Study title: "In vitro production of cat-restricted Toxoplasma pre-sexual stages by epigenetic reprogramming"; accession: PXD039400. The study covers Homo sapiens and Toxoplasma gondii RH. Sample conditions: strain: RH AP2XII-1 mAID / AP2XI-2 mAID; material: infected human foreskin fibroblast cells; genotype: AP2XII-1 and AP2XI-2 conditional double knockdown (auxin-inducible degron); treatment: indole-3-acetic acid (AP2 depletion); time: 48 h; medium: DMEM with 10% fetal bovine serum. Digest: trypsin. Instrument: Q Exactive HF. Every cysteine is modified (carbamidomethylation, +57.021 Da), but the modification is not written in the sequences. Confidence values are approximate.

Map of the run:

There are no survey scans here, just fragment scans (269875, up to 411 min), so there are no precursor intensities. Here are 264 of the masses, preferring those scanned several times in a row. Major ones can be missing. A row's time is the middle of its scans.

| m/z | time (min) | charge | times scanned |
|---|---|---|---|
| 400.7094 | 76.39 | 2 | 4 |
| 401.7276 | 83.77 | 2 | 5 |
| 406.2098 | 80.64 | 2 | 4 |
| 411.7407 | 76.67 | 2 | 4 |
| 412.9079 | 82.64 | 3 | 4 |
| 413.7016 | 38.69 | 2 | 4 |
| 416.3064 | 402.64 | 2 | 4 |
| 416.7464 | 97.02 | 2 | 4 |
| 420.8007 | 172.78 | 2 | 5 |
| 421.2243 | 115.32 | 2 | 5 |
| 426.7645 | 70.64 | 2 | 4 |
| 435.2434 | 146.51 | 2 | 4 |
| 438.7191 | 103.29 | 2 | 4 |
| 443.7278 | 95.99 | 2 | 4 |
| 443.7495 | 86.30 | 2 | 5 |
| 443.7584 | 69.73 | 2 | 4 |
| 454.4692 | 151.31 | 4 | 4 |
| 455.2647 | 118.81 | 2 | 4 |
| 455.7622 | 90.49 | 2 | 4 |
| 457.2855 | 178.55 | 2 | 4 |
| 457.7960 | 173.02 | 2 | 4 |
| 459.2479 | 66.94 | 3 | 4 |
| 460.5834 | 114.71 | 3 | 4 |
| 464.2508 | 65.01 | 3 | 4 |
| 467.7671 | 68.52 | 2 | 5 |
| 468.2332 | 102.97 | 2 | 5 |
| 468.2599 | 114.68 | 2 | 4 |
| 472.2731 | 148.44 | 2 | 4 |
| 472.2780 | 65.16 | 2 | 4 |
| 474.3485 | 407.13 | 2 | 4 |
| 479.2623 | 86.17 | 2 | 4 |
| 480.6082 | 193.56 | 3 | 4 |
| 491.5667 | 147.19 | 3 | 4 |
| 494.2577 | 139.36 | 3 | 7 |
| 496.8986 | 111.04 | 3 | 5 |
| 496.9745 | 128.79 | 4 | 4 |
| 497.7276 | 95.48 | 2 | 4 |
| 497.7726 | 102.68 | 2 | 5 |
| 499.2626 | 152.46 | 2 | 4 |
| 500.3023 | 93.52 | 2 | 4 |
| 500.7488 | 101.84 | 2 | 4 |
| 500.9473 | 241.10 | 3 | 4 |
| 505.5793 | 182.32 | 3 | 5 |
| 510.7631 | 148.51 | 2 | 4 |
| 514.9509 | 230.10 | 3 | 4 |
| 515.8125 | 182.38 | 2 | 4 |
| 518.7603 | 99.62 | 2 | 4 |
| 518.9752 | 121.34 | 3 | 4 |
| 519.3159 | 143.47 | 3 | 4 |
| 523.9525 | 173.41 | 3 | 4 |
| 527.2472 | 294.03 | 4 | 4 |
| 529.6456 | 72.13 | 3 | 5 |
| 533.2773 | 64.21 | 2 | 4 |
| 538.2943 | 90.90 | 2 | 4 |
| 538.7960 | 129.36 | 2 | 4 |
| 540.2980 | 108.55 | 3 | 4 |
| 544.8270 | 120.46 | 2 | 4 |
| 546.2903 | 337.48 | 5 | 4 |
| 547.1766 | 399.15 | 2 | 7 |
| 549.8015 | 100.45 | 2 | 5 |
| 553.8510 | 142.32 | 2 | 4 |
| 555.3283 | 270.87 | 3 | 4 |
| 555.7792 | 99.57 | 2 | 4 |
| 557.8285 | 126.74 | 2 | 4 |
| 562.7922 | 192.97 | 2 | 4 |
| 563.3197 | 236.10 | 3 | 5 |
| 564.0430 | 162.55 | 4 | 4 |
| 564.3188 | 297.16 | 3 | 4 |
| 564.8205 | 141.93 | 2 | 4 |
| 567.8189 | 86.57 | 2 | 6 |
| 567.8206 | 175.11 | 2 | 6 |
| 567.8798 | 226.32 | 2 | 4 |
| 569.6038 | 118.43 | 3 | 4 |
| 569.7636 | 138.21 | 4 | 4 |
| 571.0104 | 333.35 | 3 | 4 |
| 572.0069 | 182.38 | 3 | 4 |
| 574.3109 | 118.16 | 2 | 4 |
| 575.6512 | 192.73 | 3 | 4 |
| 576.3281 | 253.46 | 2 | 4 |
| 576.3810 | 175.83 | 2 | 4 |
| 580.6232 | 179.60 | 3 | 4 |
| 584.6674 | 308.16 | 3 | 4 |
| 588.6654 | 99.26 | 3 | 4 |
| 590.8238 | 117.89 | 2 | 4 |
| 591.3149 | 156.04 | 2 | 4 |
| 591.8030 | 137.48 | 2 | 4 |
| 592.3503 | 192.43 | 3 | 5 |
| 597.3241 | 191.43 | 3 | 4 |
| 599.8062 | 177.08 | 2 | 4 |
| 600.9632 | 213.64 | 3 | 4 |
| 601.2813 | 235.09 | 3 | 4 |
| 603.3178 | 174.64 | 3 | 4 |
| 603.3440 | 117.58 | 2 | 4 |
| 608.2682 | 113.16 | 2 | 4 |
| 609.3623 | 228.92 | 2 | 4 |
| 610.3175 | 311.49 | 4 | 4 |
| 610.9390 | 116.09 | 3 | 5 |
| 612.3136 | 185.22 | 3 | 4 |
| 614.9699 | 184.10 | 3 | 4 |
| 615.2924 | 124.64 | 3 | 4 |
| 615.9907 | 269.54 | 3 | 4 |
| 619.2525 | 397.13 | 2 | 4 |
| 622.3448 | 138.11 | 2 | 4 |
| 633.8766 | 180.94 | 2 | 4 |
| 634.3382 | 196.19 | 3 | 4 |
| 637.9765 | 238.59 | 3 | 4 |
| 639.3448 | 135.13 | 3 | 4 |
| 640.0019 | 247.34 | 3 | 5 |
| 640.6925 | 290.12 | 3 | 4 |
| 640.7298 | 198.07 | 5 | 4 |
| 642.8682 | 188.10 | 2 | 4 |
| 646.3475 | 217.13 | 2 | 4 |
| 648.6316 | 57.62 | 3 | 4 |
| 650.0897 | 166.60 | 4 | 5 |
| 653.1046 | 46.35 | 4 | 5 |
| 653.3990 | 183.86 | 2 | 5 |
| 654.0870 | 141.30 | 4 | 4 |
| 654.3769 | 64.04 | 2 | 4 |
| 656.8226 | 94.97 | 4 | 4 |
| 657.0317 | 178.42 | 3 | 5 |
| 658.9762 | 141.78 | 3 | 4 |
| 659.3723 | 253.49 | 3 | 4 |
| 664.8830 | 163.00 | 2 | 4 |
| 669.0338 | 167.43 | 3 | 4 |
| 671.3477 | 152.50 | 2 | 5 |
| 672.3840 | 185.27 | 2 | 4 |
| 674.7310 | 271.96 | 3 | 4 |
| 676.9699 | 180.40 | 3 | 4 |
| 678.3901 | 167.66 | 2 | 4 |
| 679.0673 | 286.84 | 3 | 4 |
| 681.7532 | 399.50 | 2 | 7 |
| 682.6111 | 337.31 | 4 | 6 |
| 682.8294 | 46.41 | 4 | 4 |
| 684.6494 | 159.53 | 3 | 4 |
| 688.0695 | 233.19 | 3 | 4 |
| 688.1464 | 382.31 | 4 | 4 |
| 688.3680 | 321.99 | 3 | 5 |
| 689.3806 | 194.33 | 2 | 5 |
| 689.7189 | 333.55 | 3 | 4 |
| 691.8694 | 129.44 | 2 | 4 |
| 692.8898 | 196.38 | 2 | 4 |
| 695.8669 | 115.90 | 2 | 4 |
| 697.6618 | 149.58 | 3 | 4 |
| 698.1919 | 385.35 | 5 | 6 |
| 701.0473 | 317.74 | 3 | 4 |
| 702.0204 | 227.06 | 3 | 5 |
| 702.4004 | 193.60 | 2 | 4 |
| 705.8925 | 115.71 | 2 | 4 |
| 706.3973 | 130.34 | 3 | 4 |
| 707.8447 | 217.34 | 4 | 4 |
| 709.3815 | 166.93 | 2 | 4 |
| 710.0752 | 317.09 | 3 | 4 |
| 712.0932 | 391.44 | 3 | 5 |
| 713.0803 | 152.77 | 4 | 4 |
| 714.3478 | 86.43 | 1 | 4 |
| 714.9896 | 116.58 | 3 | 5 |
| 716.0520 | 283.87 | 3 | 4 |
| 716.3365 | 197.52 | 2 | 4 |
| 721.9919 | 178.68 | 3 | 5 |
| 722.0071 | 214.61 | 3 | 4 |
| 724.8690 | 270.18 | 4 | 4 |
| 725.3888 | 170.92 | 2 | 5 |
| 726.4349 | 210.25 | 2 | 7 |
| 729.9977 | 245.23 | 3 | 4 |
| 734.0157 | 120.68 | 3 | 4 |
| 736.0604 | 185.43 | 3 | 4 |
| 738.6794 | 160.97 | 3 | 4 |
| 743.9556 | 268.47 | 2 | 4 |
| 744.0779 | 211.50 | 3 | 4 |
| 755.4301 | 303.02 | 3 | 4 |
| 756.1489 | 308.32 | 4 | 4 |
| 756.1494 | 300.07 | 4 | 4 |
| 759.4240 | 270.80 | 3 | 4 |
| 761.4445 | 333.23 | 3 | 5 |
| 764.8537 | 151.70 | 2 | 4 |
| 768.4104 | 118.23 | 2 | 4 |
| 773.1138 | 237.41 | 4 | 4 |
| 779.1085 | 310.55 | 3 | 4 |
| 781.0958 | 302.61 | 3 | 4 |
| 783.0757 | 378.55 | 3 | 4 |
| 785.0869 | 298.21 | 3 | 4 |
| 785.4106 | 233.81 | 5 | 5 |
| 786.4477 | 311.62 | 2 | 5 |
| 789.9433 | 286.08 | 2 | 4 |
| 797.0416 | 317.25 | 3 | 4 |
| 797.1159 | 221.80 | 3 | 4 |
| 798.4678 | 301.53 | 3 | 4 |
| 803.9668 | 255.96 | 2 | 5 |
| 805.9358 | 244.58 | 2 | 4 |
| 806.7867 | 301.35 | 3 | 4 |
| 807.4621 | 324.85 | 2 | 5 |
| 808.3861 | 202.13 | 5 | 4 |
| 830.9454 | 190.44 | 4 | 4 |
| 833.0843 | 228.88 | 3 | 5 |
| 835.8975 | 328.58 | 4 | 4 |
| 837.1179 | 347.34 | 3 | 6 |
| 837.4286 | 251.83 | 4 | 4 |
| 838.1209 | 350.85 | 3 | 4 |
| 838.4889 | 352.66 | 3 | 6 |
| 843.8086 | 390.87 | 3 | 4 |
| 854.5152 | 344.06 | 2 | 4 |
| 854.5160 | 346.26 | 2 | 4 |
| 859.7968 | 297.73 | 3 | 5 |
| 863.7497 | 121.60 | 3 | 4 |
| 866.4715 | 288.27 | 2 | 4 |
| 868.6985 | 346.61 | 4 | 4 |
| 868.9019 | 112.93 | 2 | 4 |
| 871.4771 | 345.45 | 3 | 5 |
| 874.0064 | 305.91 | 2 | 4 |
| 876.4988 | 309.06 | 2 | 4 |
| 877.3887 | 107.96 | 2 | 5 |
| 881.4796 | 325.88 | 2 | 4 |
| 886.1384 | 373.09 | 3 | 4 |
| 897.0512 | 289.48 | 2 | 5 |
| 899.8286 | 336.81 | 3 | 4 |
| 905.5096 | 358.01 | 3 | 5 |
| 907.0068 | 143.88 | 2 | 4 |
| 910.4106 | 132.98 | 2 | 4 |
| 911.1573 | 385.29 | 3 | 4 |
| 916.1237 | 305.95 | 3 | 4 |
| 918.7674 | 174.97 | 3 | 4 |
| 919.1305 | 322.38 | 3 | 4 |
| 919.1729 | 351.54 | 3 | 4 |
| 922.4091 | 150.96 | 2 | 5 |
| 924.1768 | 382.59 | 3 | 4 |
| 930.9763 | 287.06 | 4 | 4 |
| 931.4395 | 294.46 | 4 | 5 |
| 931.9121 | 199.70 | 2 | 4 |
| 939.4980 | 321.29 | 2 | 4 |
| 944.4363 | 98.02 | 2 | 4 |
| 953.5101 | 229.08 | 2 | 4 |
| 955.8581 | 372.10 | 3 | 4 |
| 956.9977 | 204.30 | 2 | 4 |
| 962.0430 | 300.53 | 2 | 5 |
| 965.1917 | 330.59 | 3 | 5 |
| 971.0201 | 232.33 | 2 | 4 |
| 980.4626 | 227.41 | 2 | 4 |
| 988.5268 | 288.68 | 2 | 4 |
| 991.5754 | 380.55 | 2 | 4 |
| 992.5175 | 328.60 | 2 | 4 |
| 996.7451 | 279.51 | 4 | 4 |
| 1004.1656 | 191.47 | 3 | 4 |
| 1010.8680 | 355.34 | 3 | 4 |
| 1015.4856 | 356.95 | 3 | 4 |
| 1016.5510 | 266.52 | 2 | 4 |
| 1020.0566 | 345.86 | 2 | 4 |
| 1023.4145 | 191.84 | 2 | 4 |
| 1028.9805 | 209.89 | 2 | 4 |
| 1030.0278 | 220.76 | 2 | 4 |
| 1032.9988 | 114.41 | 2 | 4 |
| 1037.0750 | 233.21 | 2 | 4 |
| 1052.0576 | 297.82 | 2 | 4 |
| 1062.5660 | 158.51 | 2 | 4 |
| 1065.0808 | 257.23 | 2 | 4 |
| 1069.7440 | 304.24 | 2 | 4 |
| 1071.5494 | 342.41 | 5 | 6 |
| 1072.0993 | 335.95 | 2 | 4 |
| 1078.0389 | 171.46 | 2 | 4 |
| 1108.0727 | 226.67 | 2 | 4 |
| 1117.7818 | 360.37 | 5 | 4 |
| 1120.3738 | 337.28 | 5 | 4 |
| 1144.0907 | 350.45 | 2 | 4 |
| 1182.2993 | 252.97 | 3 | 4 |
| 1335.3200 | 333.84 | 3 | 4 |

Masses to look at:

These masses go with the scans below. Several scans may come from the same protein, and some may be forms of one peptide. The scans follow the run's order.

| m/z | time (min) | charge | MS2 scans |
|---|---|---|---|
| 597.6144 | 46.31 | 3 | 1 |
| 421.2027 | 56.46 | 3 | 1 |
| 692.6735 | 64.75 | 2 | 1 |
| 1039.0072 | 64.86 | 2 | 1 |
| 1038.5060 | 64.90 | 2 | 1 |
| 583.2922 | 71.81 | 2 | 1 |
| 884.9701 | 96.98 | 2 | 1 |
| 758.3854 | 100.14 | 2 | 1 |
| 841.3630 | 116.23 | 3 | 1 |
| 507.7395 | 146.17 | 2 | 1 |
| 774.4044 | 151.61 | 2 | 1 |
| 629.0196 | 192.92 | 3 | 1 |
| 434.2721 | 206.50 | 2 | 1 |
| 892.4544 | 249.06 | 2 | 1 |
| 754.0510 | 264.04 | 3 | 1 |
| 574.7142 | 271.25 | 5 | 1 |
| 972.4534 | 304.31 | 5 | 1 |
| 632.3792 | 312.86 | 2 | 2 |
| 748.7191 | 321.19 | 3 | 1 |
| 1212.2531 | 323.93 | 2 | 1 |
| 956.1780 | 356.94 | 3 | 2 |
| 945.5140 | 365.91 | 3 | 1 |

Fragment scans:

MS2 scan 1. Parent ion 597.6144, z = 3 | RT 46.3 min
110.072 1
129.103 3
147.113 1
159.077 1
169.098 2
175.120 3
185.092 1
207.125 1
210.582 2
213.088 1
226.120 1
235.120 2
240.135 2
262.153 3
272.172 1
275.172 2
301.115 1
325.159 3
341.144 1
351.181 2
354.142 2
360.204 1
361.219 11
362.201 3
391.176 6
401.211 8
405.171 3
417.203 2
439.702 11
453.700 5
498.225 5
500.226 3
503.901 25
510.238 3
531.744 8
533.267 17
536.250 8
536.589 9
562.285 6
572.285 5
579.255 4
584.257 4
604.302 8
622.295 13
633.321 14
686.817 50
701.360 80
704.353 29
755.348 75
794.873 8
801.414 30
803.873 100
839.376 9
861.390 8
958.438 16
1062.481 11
Peaks accounted for: 175.120 -> y1 +R, 262.153 -> y2 +S, 361.219 -> y3 +V, 533.267 -> y5 +GD, 604.302 -> y6 +A, 701.360 -> y7 +P, 351.181 -> y7++, 861.390 -> y8 +C, 958.438 -> y9 +P, 622.295 -> y11++ +RE, 686.817 -> y12++ +E, 755.348 -> y13++ +H, 503.901 -> y13+++, 803.873 -> y14++ +P, 536.250 -> y14+++, 839.376 -> y15++ +A, 185.092 -> b2 +[+42.0106]-AA, 704.353 -> b6, 417.203 -> b7++ +E, 794.873 -> y14-H2O++, 169.098 -> AP internal, 207.125 -> PH-CO internal, 226.120 -> PAG internal, 235.120 -> PH internal, 341.144 -> PAGD internal, 110.072 -> Imm-H, 536.589 -> y14+++ isotope
Call: [+42.0106]-AAPHEREPCPAGDVSR (near certain)
From: CRAL/TRIO domain-containing protein (BN1205_046030, B9QFN3, Toxoplasma gondii)

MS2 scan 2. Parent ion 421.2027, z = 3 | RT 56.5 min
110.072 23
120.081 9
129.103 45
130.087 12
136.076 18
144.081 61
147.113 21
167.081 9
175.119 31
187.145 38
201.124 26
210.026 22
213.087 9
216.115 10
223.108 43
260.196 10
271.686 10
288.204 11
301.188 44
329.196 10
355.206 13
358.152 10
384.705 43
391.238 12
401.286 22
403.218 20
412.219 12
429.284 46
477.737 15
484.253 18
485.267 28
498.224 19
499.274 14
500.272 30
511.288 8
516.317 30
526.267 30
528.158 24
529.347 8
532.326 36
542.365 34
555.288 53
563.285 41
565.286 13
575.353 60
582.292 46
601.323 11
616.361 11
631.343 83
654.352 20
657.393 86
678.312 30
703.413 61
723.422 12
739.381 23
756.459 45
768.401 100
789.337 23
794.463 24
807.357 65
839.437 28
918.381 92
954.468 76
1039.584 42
Peaks accounted for: 147.113 -> y1 +K, 355.206 -> y3 +AH, 484.253 -> y4 +E, 555.288 -> y5 +A, 654.352 -> y6 +V, 768.401 -> y7 +N, 384.705 -> y7++, 954.468 -> y8 +W, 477.737 -> y8++, 129.103 -> y1-H2O, 130.087 -> y1-NH3, 223.108 -> a2, 358.152 -> GWN internal, 110.072 -> Imm-H, 136.076 -> Imm-Y
Call: SYGWNVAEAHK (very likely)
From: CRAL/TRIO domain-containing protein (BN1205_046030, B9QFN3, Toxoplasma gondii)

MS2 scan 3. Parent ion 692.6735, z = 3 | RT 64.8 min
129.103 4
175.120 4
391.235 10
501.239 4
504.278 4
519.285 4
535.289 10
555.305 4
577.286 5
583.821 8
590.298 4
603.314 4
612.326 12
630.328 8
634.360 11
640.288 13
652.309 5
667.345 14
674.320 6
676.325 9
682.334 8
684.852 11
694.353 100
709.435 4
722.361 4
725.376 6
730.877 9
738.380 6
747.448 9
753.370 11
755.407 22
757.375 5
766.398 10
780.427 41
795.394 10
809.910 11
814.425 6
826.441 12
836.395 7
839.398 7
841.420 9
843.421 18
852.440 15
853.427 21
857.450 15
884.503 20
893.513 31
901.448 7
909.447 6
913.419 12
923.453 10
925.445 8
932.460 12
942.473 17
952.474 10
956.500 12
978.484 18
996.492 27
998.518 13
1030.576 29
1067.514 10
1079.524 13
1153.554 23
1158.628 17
Peaks accounted for: 175.120 -> y1 +R, 504.278 -> y4 +TVE, 667.345 -> y5 +Y, 780.427 -> y6 +L, 893.513 -> y7 +I, 1030.576 -> y8 +H, 1158.628 -> y9 +Q, 730.877 -> y12++ +SSQ, 766.398 -> y13++ +A, 809.910 -> y14++ +S, 853.427 -> y15++ +S, 932.460 -> y17++ +GT, 722.361 -> y12-NH3++, 923.453 -> y17-H2O++, 640.288 -> b13-NH3++
Call: DPGTSSASSQQHILYTVER (near certain)
From: CRAL/TRIO domain-containing protein (BN1205_046030, B9QFN3, Toxoplasma gondii)

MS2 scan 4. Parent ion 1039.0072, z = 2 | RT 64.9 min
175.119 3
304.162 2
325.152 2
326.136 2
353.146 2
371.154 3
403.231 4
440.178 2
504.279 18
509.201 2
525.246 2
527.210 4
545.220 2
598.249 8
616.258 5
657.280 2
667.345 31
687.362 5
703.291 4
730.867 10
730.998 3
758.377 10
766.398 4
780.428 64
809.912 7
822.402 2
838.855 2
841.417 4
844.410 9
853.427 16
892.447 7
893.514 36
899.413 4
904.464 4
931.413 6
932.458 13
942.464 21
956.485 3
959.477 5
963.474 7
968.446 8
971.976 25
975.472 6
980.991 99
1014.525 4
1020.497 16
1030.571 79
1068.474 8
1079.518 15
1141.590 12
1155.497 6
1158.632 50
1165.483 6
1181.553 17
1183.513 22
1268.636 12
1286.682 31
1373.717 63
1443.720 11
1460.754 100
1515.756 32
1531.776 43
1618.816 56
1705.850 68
Peaks accounted for: 175.119 -> y1 +R, 304.162 -> y2 +E, 403.231 -> y3 +V, 504.279 -> y4 +T, 667.345 -> y5 +Y, 780.428 -> y6 +L, 893.514 -> y7 +I, 1030.571 -> y8 +H, 1158.632 -> y9 +Q, 1286.682 -> y10 +Q, 1373.717 -> y11 +S, 687.362 -> y11++, 1460.754 -> y12 +S, 1531.776 -> y13 +A, 766.398 -> y13++, 1618.816 -> y14 +S, 809.912 -> y14++, 1705.850 -> y15 +S, 853.427 -> y15++, 932.458 -> y17++ +GT, 980.991 -> y18++ +P, 371.154 -> b4, 545.220 -> b6 +SS, 616.258 -> b7 +A, 703.291 -> b8 +S, 1183.513 -> b12, 1141.590 -> y9-NH3, 1443.720 -> y12-NH3, 971.976 -> y18-H2O++, 353.146 -> b4-H2O, 440.178 -> b5-H2O, 527.210 -> b6-H2O, 598.249 -> b7-H2O, 1165.483 -> b12-H2O, 1155.497 -> a12
Call: DPGTSSASSQQHILYTVER as its M+1 isotope (near certain)
From: CRAL/TRIO domain-containing protein (BN1205_046030, B9QFN3, Toxoplasma gondii)

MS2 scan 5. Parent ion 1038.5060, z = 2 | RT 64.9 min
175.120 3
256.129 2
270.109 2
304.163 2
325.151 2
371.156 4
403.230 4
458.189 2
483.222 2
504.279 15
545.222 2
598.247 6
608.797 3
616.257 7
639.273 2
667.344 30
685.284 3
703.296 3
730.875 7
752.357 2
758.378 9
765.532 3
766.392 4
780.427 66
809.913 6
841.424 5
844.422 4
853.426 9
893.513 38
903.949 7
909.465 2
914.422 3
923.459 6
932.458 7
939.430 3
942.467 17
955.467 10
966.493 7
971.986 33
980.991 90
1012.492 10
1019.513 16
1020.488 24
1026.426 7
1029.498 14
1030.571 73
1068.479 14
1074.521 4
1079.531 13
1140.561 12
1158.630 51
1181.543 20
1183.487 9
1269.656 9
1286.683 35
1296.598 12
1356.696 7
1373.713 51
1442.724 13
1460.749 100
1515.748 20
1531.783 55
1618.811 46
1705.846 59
Same neutral mass as scan 3, in a different charge state and at about the same time. Shared peaks include scan 3's y7, y8, y9, y12++, y13++, y14++, y15++ and y17++.
Peaks accounted for: 175.120 -> y1 +R, 304.163 -> y2 +E, 403.230 -> y3 +V, 504.279 -> y4 +T, 667.344 -> y5 +Y, 780.427 -> y6 +L, 893.513 -> y7 +I, 1030.571 -> y8 +H, 1158.630 -> y9 +Q, 1286.683 -> y10 +Q, 1373.713 -> y11 +S, 1460.749 -> y12 +S, 730.875 -> y12++, 1531.783 -> y13 +A, 766.392 -> y13++, 1618.811 -> y14 +S, 809.913 -> y14++, 1705.846 -> y15 +S, 853.426 -> y15++, 903.949 -> y16++ +T, 932.458 -> y17++ +G, 980.991 -> y18++ +P, 270.109 -> b3 +DPG, 371.156 -> b4 +T, 458.189 -> b5 +S, 545.222 -> b6 +S, 616.257 -> b7 +A, 703.296 -> b8 +S, 1183.487 -> b12, 1296.598 -> b13 +I, 1269.656 -> y10-NH3, 1356.696 -> y11-NH3, 1442.724 -> y12-H2O, 844.422 -> y15-H2O++, 923.459 -> y17-H2O++, 971.986 -> y18-H2O++, 598.247 -> b7-H2O, 685.284 -> b8-H2O, 1029.498 -> precursor-H2O++, 256.129 -> PGT internal
Call: DPGTSSASSQQHILYTVER (near certain)
From: CRAL/TRIO domain-containing protein (BN1205_046030, B9QFN3, Toxoplasma gondii)

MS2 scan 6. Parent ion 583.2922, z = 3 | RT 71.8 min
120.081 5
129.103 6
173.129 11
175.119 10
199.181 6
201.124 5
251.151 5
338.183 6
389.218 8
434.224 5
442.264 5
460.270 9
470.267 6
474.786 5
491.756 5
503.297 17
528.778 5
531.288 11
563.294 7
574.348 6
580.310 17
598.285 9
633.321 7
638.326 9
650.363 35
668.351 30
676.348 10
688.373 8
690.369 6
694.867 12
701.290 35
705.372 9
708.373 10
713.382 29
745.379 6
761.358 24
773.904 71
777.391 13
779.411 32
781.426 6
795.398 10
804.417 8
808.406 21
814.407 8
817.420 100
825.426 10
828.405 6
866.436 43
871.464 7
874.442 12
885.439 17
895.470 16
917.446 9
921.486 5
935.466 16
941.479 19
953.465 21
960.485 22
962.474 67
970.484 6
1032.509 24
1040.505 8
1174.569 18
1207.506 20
Peaks accounted for: 175.119 -> y1 +R, 503.297 -> y4 +NIT, 650.363 -> y5 +F, 779.411 -> y6 +E, 866.436 -> y7 +S, 953.465 -> y8 +S, 1040.505 -> y9 +S, 251.151 -> b2 +LH, 338.183 -> b3 +S, 580.310 -> b5 +LE, 708.373 -> b6 +Q, 795.398 -> b7 +S, 935.466 -> y8-H2O, 690.369 -> b6-H2O, 777.391 -> b7-H2O, 120.081 -> Imm-F
Call: LHSLEQSSSEFNITR (near certain)
From: Lon protease homolog (TGVEG_308580, B6K9X1, Toxoplasma gondii)

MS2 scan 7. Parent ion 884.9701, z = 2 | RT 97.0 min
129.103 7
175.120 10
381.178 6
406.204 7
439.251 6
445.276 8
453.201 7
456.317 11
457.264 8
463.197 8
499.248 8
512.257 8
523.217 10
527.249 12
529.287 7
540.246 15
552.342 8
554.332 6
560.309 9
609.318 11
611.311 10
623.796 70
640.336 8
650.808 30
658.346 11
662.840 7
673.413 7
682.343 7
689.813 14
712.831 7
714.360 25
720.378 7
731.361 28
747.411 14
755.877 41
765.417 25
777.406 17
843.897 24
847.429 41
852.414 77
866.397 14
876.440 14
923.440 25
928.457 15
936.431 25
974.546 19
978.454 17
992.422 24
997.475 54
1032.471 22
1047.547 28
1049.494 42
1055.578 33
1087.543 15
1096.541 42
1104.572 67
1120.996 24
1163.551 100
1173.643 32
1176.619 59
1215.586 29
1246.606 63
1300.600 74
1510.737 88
Peaks accounted for: 445.276 -> y4, 560.309 -> y5 +D, 1055.578 -> y10, 1215.586 -> y11 +C, 554.332 -> b5, 714.360 -> b6 +C, 997.475 -> b9 +PAD, 499.248 -> b9++, 1096.541 -> b10 +V, 662.840 -> b12++ +ID, 129.103 -> y1-H2O, 876.440 -> precursor-NH3++
Call: KPQSICPADVIDVAQK (very likely)
From: CRAL/TRIO domain-containing protein (BN1205_046030, B9QFN3, Toxoplasma gondii)

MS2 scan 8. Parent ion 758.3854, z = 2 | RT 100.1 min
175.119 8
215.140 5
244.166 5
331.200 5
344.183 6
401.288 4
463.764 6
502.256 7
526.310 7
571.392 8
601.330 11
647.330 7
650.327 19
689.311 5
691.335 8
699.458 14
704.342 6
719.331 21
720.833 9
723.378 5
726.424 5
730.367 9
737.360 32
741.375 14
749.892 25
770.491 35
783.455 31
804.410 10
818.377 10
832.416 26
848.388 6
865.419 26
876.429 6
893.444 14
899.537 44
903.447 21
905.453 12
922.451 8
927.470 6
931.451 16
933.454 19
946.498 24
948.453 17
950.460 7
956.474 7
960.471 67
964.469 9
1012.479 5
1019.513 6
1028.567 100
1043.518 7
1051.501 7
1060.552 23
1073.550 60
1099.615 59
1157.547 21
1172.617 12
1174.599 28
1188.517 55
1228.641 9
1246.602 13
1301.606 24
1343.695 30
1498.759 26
Peaks accounted for: 175.119 -> y1 +R, 401.288 -> y3 +LL, 571.392 -> y5 +AV, 699.458 -> y6 +Q, 770.491 -> y7 +A, 899.537 -> y8 +E, 1028.567 -> y9 +E, 1099.615 -> y10 +A, 1228.641 -> y11 +E, 1343.695 -> y12 +D
Call: ATDEAEEAQAVLLR (near certain)
From: Lon protease homolog (TGVEG_308580, B6K9X1, Toxoplasma gondii)
Another precursor seems to contribute: TIEVLGANAGCVVGR (2+), giving 215.140 -> b2, 344.183 -> b3, 647.330 -> y6, 832.416 -> y8, 903.447 -> y9, 960.471 -> y10, 1073.550 -> y11, 1172.617 -> y12

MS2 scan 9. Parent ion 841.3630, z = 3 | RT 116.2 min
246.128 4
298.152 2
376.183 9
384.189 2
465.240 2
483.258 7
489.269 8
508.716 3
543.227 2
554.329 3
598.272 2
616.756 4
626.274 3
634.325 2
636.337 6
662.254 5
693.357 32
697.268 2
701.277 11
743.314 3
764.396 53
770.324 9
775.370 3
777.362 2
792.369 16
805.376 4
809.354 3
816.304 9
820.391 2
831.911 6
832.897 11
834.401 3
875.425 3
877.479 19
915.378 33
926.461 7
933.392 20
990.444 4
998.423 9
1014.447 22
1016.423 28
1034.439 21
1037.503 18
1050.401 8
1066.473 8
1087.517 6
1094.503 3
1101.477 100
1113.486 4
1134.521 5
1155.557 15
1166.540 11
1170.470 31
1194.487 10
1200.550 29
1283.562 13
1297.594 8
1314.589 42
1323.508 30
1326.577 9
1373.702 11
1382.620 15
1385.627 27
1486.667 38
Peaks accounted for: 1134.521 -> y10, 616.756 -> y11-NH3++, 809.354 -> y15-H2O++
Call: EAEEPPFSSPN[+0.9840]SDAEQMQGTQNK (long shot) / EAEEPPFSSPNSDAEQMQGTQNK as its M+1 isotope (long shot)
Deamidation and a 13C precursor both add about 1 Da.
From: Lon protease homolog (TGVEG_308580, B6K9X1, Toxoplasma gondii), if the peptide is right

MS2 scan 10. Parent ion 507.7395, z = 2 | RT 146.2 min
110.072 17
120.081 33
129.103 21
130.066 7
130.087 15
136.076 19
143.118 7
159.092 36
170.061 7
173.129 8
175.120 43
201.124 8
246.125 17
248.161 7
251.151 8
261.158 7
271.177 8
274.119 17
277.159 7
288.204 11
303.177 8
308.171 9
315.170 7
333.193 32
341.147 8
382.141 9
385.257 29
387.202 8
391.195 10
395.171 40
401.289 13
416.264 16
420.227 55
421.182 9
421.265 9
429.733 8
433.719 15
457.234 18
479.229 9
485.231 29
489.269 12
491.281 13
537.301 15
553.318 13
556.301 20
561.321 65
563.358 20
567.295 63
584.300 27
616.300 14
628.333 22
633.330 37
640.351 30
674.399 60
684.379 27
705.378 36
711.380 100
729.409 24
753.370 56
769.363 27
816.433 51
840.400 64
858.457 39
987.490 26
Peaks accounted for: 333.193 -> y2 +WK, 420.227 -> y3 +S, 567.295 -> y4 +F, 753.370 -> y5 +W, 840.400 -> y6 +S, 129.103 -> y1-H2O, 130.087 -> y1-NH3, 120.081 -> Imm-F, 159.092 -> Imm-W
Call: SSSWFSWK (near certain)
From: CRAL/TRIO domain-containing protein (BN1205_046030, B9QFN3, Toxoplasma gondii)

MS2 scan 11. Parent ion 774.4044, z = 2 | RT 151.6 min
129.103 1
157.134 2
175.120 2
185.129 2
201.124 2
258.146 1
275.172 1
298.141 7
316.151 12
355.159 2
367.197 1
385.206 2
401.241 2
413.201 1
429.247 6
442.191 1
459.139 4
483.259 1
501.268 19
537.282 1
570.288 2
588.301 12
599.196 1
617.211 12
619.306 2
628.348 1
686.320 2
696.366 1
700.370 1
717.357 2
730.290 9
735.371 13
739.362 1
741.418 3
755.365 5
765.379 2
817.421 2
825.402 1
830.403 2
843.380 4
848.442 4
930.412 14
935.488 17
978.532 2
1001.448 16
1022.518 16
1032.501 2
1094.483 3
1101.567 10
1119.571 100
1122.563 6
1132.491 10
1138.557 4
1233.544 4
Peaks accounted for: 275.172 -> y2 +QK, 501.268 -> y4 +PE, 588.301 -> y5 +S, 735.371 -> y6 +F, 935.488 -> y8 +SL, 1022.518 -> y9 +S, 1119.571 -> y10 +P, 201.124 -> b2 +LS, 316.151 -> b3 +D, 129.103 -> y1-H2O, 258.146 -> y2-NH3, 483.259 -> y4-H2O, 570.288 -> y5-H2O, 717.357 -> y6-H2O, 1101.567 -> y10-H2O, 298.141 -> b3-H2O, 355.159 -> PEQ internal, 385.206 -> LPSS internal, 413.201 -> SDLP internal, 442.191 -> SPEQ internal, 619.306 -> PSSLFS internal
Call: LSDLPSSLFSPEQK (near certain)
From: CRAL/TRIO domain-containing protein (BN1205_046030, B9QFN3, Toxoplasma gondii)

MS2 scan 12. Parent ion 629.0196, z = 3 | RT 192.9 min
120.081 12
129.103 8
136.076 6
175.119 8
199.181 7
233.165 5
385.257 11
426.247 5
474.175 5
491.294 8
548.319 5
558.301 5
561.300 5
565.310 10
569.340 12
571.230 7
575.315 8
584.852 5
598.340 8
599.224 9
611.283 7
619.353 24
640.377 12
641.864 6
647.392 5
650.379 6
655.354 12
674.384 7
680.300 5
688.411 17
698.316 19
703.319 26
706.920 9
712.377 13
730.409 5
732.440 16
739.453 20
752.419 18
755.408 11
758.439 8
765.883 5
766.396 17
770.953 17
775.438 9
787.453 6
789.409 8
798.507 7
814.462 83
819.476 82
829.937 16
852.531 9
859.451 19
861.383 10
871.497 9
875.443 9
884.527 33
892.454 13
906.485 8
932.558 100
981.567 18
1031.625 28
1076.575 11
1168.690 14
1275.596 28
Peaks accounted for: no assignments
Call: not identified

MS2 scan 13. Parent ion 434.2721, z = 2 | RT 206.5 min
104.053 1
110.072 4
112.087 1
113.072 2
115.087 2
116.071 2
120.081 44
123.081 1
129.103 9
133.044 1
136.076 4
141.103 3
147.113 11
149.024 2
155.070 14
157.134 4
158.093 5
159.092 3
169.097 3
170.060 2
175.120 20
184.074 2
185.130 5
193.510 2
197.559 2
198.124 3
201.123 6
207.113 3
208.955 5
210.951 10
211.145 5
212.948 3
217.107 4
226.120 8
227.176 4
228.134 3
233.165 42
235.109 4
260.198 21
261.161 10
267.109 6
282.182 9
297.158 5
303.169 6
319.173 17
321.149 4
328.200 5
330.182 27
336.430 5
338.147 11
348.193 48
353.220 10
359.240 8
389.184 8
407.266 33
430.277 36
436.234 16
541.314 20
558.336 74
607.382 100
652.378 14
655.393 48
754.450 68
Peaks accounted for: 147.113 -> y1 +K, 260.198 -> y2 +L, 407.266 -> y3 +F, 607.382 -> y5 +SL, 754.450 -> y6 +F, 261.161 -> b2 +LF, 348.193 -> b3 +S, 129.103 -> y1-H2O, 330.182 -> b3-H2O, 233.165 -> a2, 201.123 -> SL internal, 207.113 -> FS-CO internal, 235.109 -> FS internal, 120.081 -> Imm-F
Call: LFSLFLK (likely) / FLSLFLK (long shot)
The fragments do not clearly separate these candidates.
From: ribonuclease H (BN1205_087080, A0A0F7UXD8, Toxoplasma gondii), if the peptide is right

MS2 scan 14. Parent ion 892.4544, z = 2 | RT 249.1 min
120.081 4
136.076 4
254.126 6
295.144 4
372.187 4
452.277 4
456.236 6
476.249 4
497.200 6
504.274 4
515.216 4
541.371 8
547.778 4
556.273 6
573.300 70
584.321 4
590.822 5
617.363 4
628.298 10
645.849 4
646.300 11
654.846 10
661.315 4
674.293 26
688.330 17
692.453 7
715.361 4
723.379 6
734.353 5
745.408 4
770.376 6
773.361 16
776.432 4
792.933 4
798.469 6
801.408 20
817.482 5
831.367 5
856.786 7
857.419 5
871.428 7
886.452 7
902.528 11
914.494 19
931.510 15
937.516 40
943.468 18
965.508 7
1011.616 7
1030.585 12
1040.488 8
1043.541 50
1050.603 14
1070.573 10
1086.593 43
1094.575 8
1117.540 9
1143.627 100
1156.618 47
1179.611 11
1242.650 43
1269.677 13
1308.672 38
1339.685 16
Peaks accounted for: 476.249 -> y4, 573.300 -> y5 +P, 688.330 -> y6 +D, 801.408 -> y7 +L, 914.494 -> y8 +I, 1043.541 -> y9 +E, 1156.618 -> y10 +L, 515.216 -> b6, 628.298 -> b7 +L, 1308.672 -> b13, 372.187 -> y3-NH3, 556.273 -> y5-NH3, 497.200 -> b6-H2O, 723.379 -> b8-H2O, 965.508 -> b10-H2O
Call: GDPSSALLEILDPSQNK (very likely)
From: Lon protease homolog (TGVEG_308580, B6K9X1, Toxoplasma gondii)

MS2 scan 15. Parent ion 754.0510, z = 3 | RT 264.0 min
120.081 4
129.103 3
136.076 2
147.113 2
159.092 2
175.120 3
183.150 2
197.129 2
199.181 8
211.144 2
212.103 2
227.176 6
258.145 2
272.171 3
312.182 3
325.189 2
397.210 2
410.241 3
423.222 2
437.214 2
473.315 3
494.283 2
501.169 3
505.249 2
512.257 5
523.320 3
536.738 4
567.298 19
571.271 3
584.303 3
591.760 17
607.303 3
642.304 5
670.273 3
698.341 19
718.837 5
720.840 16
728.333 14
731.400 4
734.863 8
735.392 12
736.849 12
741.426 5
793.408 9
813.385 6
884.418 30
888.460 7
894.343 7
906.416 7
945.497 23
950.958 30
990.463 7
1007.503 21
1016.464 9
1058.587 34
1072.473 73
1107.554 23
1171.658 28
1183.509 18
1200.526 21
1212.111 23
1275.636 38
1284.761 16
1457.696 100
Peaks accounted for: 175.120 -> y1 +R, 473.315 -> y4 +KLG, 945.497 -> y8, 1058.587 -> y9 +L, 1171.658 -> y10 +L, 1284.761 -> y11 +I, 501.169 -> b4-H2O
Call: ECQTM[+15.9949]NPVILLDEIDKLGR (very likely)
From: Lon protease homolog (TGVEG_308580, B6K9X1, Toxoplasma gondii)

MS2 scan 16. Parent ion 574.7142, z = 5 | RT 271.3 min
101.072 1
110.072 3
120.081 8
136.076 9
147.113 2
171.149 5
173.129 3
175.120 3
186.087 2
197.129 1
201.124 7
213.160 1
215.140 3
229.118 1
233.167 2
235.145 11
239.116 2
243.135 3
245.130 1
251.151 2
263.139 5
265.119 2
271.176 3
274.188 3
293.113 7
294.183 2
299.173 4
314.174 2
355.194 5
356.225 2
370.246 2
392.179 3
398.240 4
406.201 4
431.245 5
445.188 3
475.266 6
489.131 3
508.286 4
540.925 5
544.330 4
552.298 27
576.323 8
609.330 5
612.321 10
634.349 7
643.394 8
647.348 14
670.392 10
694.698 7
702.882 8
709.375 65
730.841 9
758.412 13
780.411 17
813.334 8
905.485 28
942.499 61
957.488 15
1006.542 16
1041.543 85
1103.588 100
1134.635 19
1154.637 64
Peaks accounted for: 175.120 -> y1 +R, 274.188 -> y2 +V, 475.266 -> y4 +SN, 612.321 -> y5 +H, 709.375 -> y6 +P, 355.194 -> y6++, 780.411 -> y7 +A, 1041.543 -> y9 +NF, 634.349 -> y11++ +LL, 702.882 -> y12++ +H, 314.174 -> b3 +VVD, 171.149 -> a2, 110.072 -> Imm-H, 120.081 -> Imm-F
Call: VVDISELHTTGSLLHLLNFAPHSNVR (very likely)
From: Lon protease homolog (TGVEG_308580, B6K9X1, Toxoplasma gondii)
Another precursor seems to contribute: VYEILPTFDVLHFK (3+), giving 147.113 -> y1, 263.139 -> b2, 294.183 -> y2, 431.245 -> y3, 643.394 -> y5, 905.485 -> y7, 1006.542 -> y8, 1103.588 -> y9

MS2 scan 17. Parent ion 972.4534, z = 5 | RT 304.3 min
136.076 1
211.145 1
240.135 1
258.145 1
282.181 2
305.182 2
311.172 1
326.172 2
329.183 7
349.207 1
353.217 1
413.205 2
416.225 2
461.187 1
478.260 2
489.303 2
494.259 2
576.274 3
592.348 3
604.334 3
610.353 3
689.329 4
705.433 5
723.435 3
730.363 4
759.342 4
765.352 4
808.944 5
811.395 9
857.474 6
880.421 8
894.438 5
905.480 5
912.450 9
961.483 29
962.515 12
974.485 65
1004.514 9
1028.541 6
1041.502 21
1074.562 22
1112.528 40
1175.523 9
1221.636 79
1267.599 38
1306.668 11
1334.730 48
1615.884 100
Peaks accounted for: 1267.599 -> y10, 326.172 -> b3 +EVP, 1074.562 -> b9
Call: EVPFIFNQVTEMVLEMSLEVCSCPDLRFSMALCDQEKTFR as its M+2 isotope (long shot) / GCALADHLLHTQAQDGAISTDAEGKEEEGESPLDSLAETFWETTK (long shot) / EVPFIFN[+0.9840]QVTEMVLEMSLEVCSCPDLRFSMALCDQEKTFR as its M+1 isotope (long shot) / EVPFIFNQVTEMVLEMSLEVCSCPDLRFSMALCDQ[+0.9840]EKTFR as its M+1 isotope (long shot)
From: Cytosolic phospholipase A2 (PLA2G4A, P47712, Homo sapiens), if the peptide is right

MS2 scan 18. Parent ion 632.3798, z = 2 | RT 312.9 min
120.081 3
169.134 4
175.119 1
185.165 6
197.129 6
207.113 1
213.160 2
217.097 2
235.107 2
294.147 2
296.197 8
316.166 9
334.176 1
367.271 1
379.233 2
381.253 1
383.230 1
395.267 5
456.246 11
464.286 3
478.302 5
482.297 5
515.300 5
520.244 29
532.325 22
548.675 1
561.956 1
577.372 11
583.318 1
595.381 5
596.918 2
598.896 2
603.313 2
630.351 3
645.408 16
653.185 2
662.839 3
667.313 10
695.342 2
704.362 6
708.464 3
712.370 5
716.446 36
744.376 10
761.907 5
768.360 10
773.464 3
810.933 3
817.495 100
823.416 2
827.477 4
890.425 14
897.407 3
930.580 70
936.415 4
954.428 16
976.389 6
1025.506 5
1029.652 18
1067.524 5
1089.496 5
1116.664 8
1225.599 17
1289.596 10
Peaks accounted for: 175.119 -> y1 +R, 532.325 -> y4 +PLF, 645.408 -> y5 +L, 716.446 -> y6 +A, 817.495 -> y7 +T, 930.580 -> y8 +L, 1029.652 -> y9 +V, 235.107 -> b2 +FS, 334.176 -> b3 +V, 515.300 -> y4-NH3, 217.097 -> b2-H2O, 316.166 -> b3-H2O, 207.113 -> a2, 185.165 -> VL-CO internal, 213.160 -> VL internal, 383.230 -> TALP internal, 395.267 -> ALPL internal, 120.081 -> Imm-F
Call: FSVLTALPLFR (near certain)
From: Lon protease homolog (TGVEG_308580, B6K9X1, Toxoplasma gondii)

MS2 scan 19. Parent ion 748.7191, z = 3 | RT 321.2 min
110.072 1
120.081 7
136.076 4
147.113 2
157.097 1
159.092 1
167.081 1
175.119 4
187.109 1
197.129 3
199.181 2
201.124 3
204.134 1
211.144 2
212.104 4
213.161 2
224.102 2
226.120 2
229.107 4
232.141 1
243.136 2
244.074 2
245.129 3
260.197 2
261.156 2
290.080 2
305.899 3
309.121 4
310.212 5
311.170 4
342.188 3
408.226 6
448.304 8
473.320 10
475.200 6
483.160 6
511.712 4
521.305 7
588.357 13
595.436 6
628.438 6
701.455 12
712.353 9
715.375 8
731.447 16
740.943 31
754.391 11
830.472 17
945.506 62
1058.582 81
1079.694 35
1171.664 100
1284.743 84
Compared with scan 15, this peptide measures about 16.00 Da lighter. Shared peaks include scan 15's y1, y4, y8, y9, y10 and y11.
Peaks accounted for: 175.119 -> y1 +R, 232.141 -> y2 +G, 473.320 -> y4 +KL, 830.472 -> y7 +EID, 945.506 -> y8 +D, 1058.582 -> y9 +L, 1171.664 -> y10 +L, 1284.743 -> y11 +I, 740.943 -> y13++ +PV, 290.080 -> b2 +EC, 197.129 -> PV internal, 212.104 -> NP internal, 213.161 -> VI internal, 243.136 -> EI internal, 310.212 -> PVI internal, 311.170 -> NPV internal, 475.200 -> QTMN internal
Call: ECQTMNPVILLDEIDKLGR (near certain)
From: Lon protease homolog (TGVEG_308580, B6K9X1, Toxoplasma gondii)

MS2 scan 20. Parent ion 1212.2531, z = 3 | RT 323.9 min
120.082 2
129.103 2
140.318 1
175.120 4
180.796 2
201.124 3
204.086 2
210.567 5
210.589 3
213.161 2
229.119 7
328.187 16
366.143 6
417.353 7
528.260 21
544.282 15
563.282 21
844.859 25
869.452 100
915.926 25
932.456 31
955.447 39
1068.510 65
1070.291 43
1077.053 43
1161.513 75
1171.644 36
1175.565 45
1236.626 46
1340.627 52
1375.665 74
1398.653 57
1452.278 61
Peaks accounted for: no assignments
Call: no peptide assigned

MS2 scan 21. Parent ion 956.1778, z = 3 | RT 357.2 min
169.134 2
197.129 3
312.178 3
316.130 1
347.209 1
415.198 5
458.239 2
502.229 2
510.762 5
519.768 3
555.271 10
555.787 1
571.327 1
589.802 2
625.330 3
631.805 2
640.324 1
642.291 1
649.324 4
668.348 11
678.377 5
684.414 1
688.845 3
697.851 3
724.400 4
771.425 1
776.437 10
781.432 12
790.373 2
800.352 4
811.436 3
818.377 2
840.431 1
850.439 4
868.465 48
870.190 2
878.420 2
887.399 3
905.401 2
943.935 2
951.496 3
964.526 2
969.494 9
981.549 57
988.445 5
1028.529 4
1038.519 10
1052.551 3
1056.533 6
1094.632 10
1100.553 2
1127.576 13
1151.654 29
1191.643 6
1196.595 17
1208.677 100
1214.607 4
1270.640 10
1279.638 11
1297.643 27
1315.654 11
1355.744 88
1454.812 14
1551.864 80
Peaks accounted for: 312.178 -> y2 +HR, 668.348 -> y5 +INE, 781.432 -> y6 +L, 981.549 -> y8 +LS, 1094.632 -> y9 +I, 1151.654 -> y10 +G, 1208.677 -> y11 +G, 1355.744 -> y12 +F, 678.377 -> y12++, 1454.812 -> y13 +V, 1551.864 -> y14 +P, 776.437 -> y14++, 197.129 -> b2 +VP, 625.330 -> b5 +IPW[+31.9898], 724.400 -> b6 +V, 811.436 -> b7 +S, 868.465 -> b8 +G, 1056.533 -> b10 +TS, 1127.576 -> b11 +A, 1214.607 -> b12 +S, 1315.654 -> b13 +T, 964.526 -> y8-NH3, 1191.643 -> y11-NH3, 1270.640 -> y24-NH3++, 850.439 -> b8-H2O, 951.496 -> b9-H2O, 1038.519 -> b10-H2O, 1196.595 -> b12-H2O, 1297.643 -> b13-H2O, 169.134 -> a2, 316.130 -> PW[+31.9898] internal, 415.198 -> PW[+31.9898]V internal, 458.239 -> PVFGG internal, 502.229 -> PW[+31.9898]VS internal, 571.327 -> PVFGGI internal
Call: VPIPW[+31.9898]VSGTSASTPVFGGILSLINEHR (very likely)
From: Tripeptidyl-peptidase 1 (TPP1, O14773, Homo sapiens)

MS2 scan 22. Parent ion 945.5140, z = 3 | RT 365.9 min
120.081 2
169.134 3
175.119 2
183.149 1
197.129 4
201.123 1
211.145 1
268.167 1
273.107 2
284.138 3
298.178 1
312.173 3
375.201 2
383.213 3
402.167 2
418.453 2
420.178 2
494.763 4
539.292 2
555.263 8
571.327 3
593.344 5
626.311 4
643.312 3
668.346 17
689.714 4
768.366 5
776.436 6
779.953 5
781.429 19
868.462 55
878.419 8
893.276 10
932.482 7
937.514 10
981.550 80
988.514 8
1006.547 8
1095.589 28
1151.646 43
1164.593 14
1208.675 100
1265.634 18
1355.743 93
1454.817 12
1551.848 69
Compared with scan 21, the neutral mass is about 31.99 Da lighter. Recurring here: that scan's y6, y8, y10, y11, y12, y13, y14 and y14++. Moved by the same mass: scan 21's b5 to 593.344, b11 to 1095.589.
Peaks accounted for: 175.119 -> y1 +R, 312.173 -> y2 +H, 555.263 -> y4 +NE, 668.346 -> y5 +I, 781.429 -> y6 +L, 868.462 -> y7 +S, 981.550 -> y8 +L, 1151.646 -> y10 +GI, 1208.675 -> y11 +G, 1355.743 -> y12 +F, 1454.817 -> y13 +V, 1551.848 -> y14 +P, 776.436 -> y14++, 197.129 -> b2 +VP, 593.344 -> b5 +IPW, 937.514 -> b9, 1095.589 -> b11 +SA, 1006.547 -> b10-H2O, 1164.593 -> b12-H2O, 1265.634 -> b13-H2O, 169.134 -> a2, 183.149 -> PI-CO internal, 201.123 -> LS internal, 211.145 -> PI internal, 284.138 -> PW internal, 298.178 -> TPV internal, 375.201 -> FGGI internal, 571.327 -> PVFGGI internal, 120.081 -> Imm-F
Call: VPIPWVSGTSASTPVFGGILSLINEHR (near certain)
From: Tripeptidyl-peptidase 1 (TPP1, O14773, Homo sapiens)

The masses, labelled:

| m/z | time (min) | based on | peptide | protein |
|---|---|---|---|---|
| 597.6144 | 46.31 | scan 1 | [+42.0106]-AAPHEREPCPAGDVSR | CRAL/TRIO domain-containing protein (B9QFN3) |
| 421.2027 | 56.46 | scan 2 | SYGWNVAEAHK | CRAL/TRIO domain-containing protein (B9QFN3) |
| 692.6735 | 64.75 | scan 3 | DPGTSSASSQQHILYTVER | CRAL/TRIO domain-containing protein (B9QFN3) |
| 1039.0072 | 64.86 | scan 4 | DPGTSSASSQQHILYTVER as its M+1 isotope | CRAL/TRIO domain-containing protein (B9QFN3) |
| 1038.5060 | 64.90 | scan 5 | DPGTSSASSQQHILYTVER | CRAL/TRIO domain-containing protein (B9QFN3) |
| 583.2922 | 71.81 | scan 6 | LHSLEQSSSEFNITR | Lon protease homolog (B6K9X1) |
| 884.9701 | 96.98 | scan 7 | KPQSICPADVIDVAQK | CRAL/TRIO domain-containing protein (B9QFN3) |
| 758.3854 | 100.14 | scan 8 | ATDEAEEAQAVLLR | Lon protease homolog (B6K9X1) |
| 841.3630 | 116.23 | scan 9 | EAEEPPFSSPN[+0.9840]SDAEQMQGTQNK (only a guess) | Lon protease homolog (B6K9X1), if the peptide is right |
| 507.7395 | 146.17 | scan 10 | SSSWFSWK | CRAL/TRIO domain-containing protein (B9QFN3) |
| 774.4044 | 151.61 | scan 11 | LSDLPSSLFSPEQK | CRAL/TRIO domain-containing protein (B9QFN3) |
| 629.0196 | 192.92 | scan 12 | no label | - |
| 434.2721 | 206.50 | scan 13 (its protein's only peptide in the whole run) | LFSLFLK (uncertain) | ribonuclease H (A0A0F7UXD8), if the peptide is right (rests on one peptide) |
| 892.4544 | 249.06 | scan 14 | GDPSSALLEILDPSQNK | Lon protease homolog (B6K9X1) |
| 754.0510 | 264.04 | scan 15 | ECQTM[+15.9949]NPVILLDEIDKLGR | Lon protease homolog (B6K9X1) |
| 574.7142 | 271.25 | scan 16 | VVDISELHTTGSLLHLLNFAPHSNVR | Lon protease homolog (B6K9X1) |
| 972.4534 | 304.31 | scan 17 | EVPFIFNQVTEMVLEMSLEVCSCPDLRFSMALCDQEKTFR as its M+2 isotope (only a guess) | PLA2G4A, if the peptide is right |
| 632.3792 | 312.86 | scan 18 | FSVLTALPLFR | Lon protease homolog (B6K9X1) |
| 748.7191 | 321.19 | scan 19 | ECQTMNPVILLDEIDKLGR | Lon protease homolog (B6K9X1) |
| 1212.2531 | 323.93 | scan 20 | no label | - |
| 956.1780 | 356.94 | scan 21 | VPIPW[+31.9898]VSGTSASTPVFGGILSLINEHR | TPP1 |
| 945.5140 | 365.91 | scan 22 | VPIPWVSGTSASTPVFGGILSLINEHR | TPP1 |

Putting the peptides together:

- Scans 1, 2, 3, 4, 5, 7, 10 and 11: 6 peptides of CRAL/TRIO domain-containing protein (BN1205_046030, B9QFN3, Toxoplasma gondii). These scans cover residues 2-17, 90-103, 153-160, 204-214, 227-242 and 265-283 of its 456 residues.
- Scans 6, 8, 14, 15, 16, 18 and 19: 6 peptides of Lon protease homolog (TGVEG_308580, B6K9X1, Toxoplasma gondii). These scans cover residues 479-492, 516-526, 593-618, 956-970, 1090-1108 and 1112-1128 of its 1498 residues. Scan 9 may belong here too.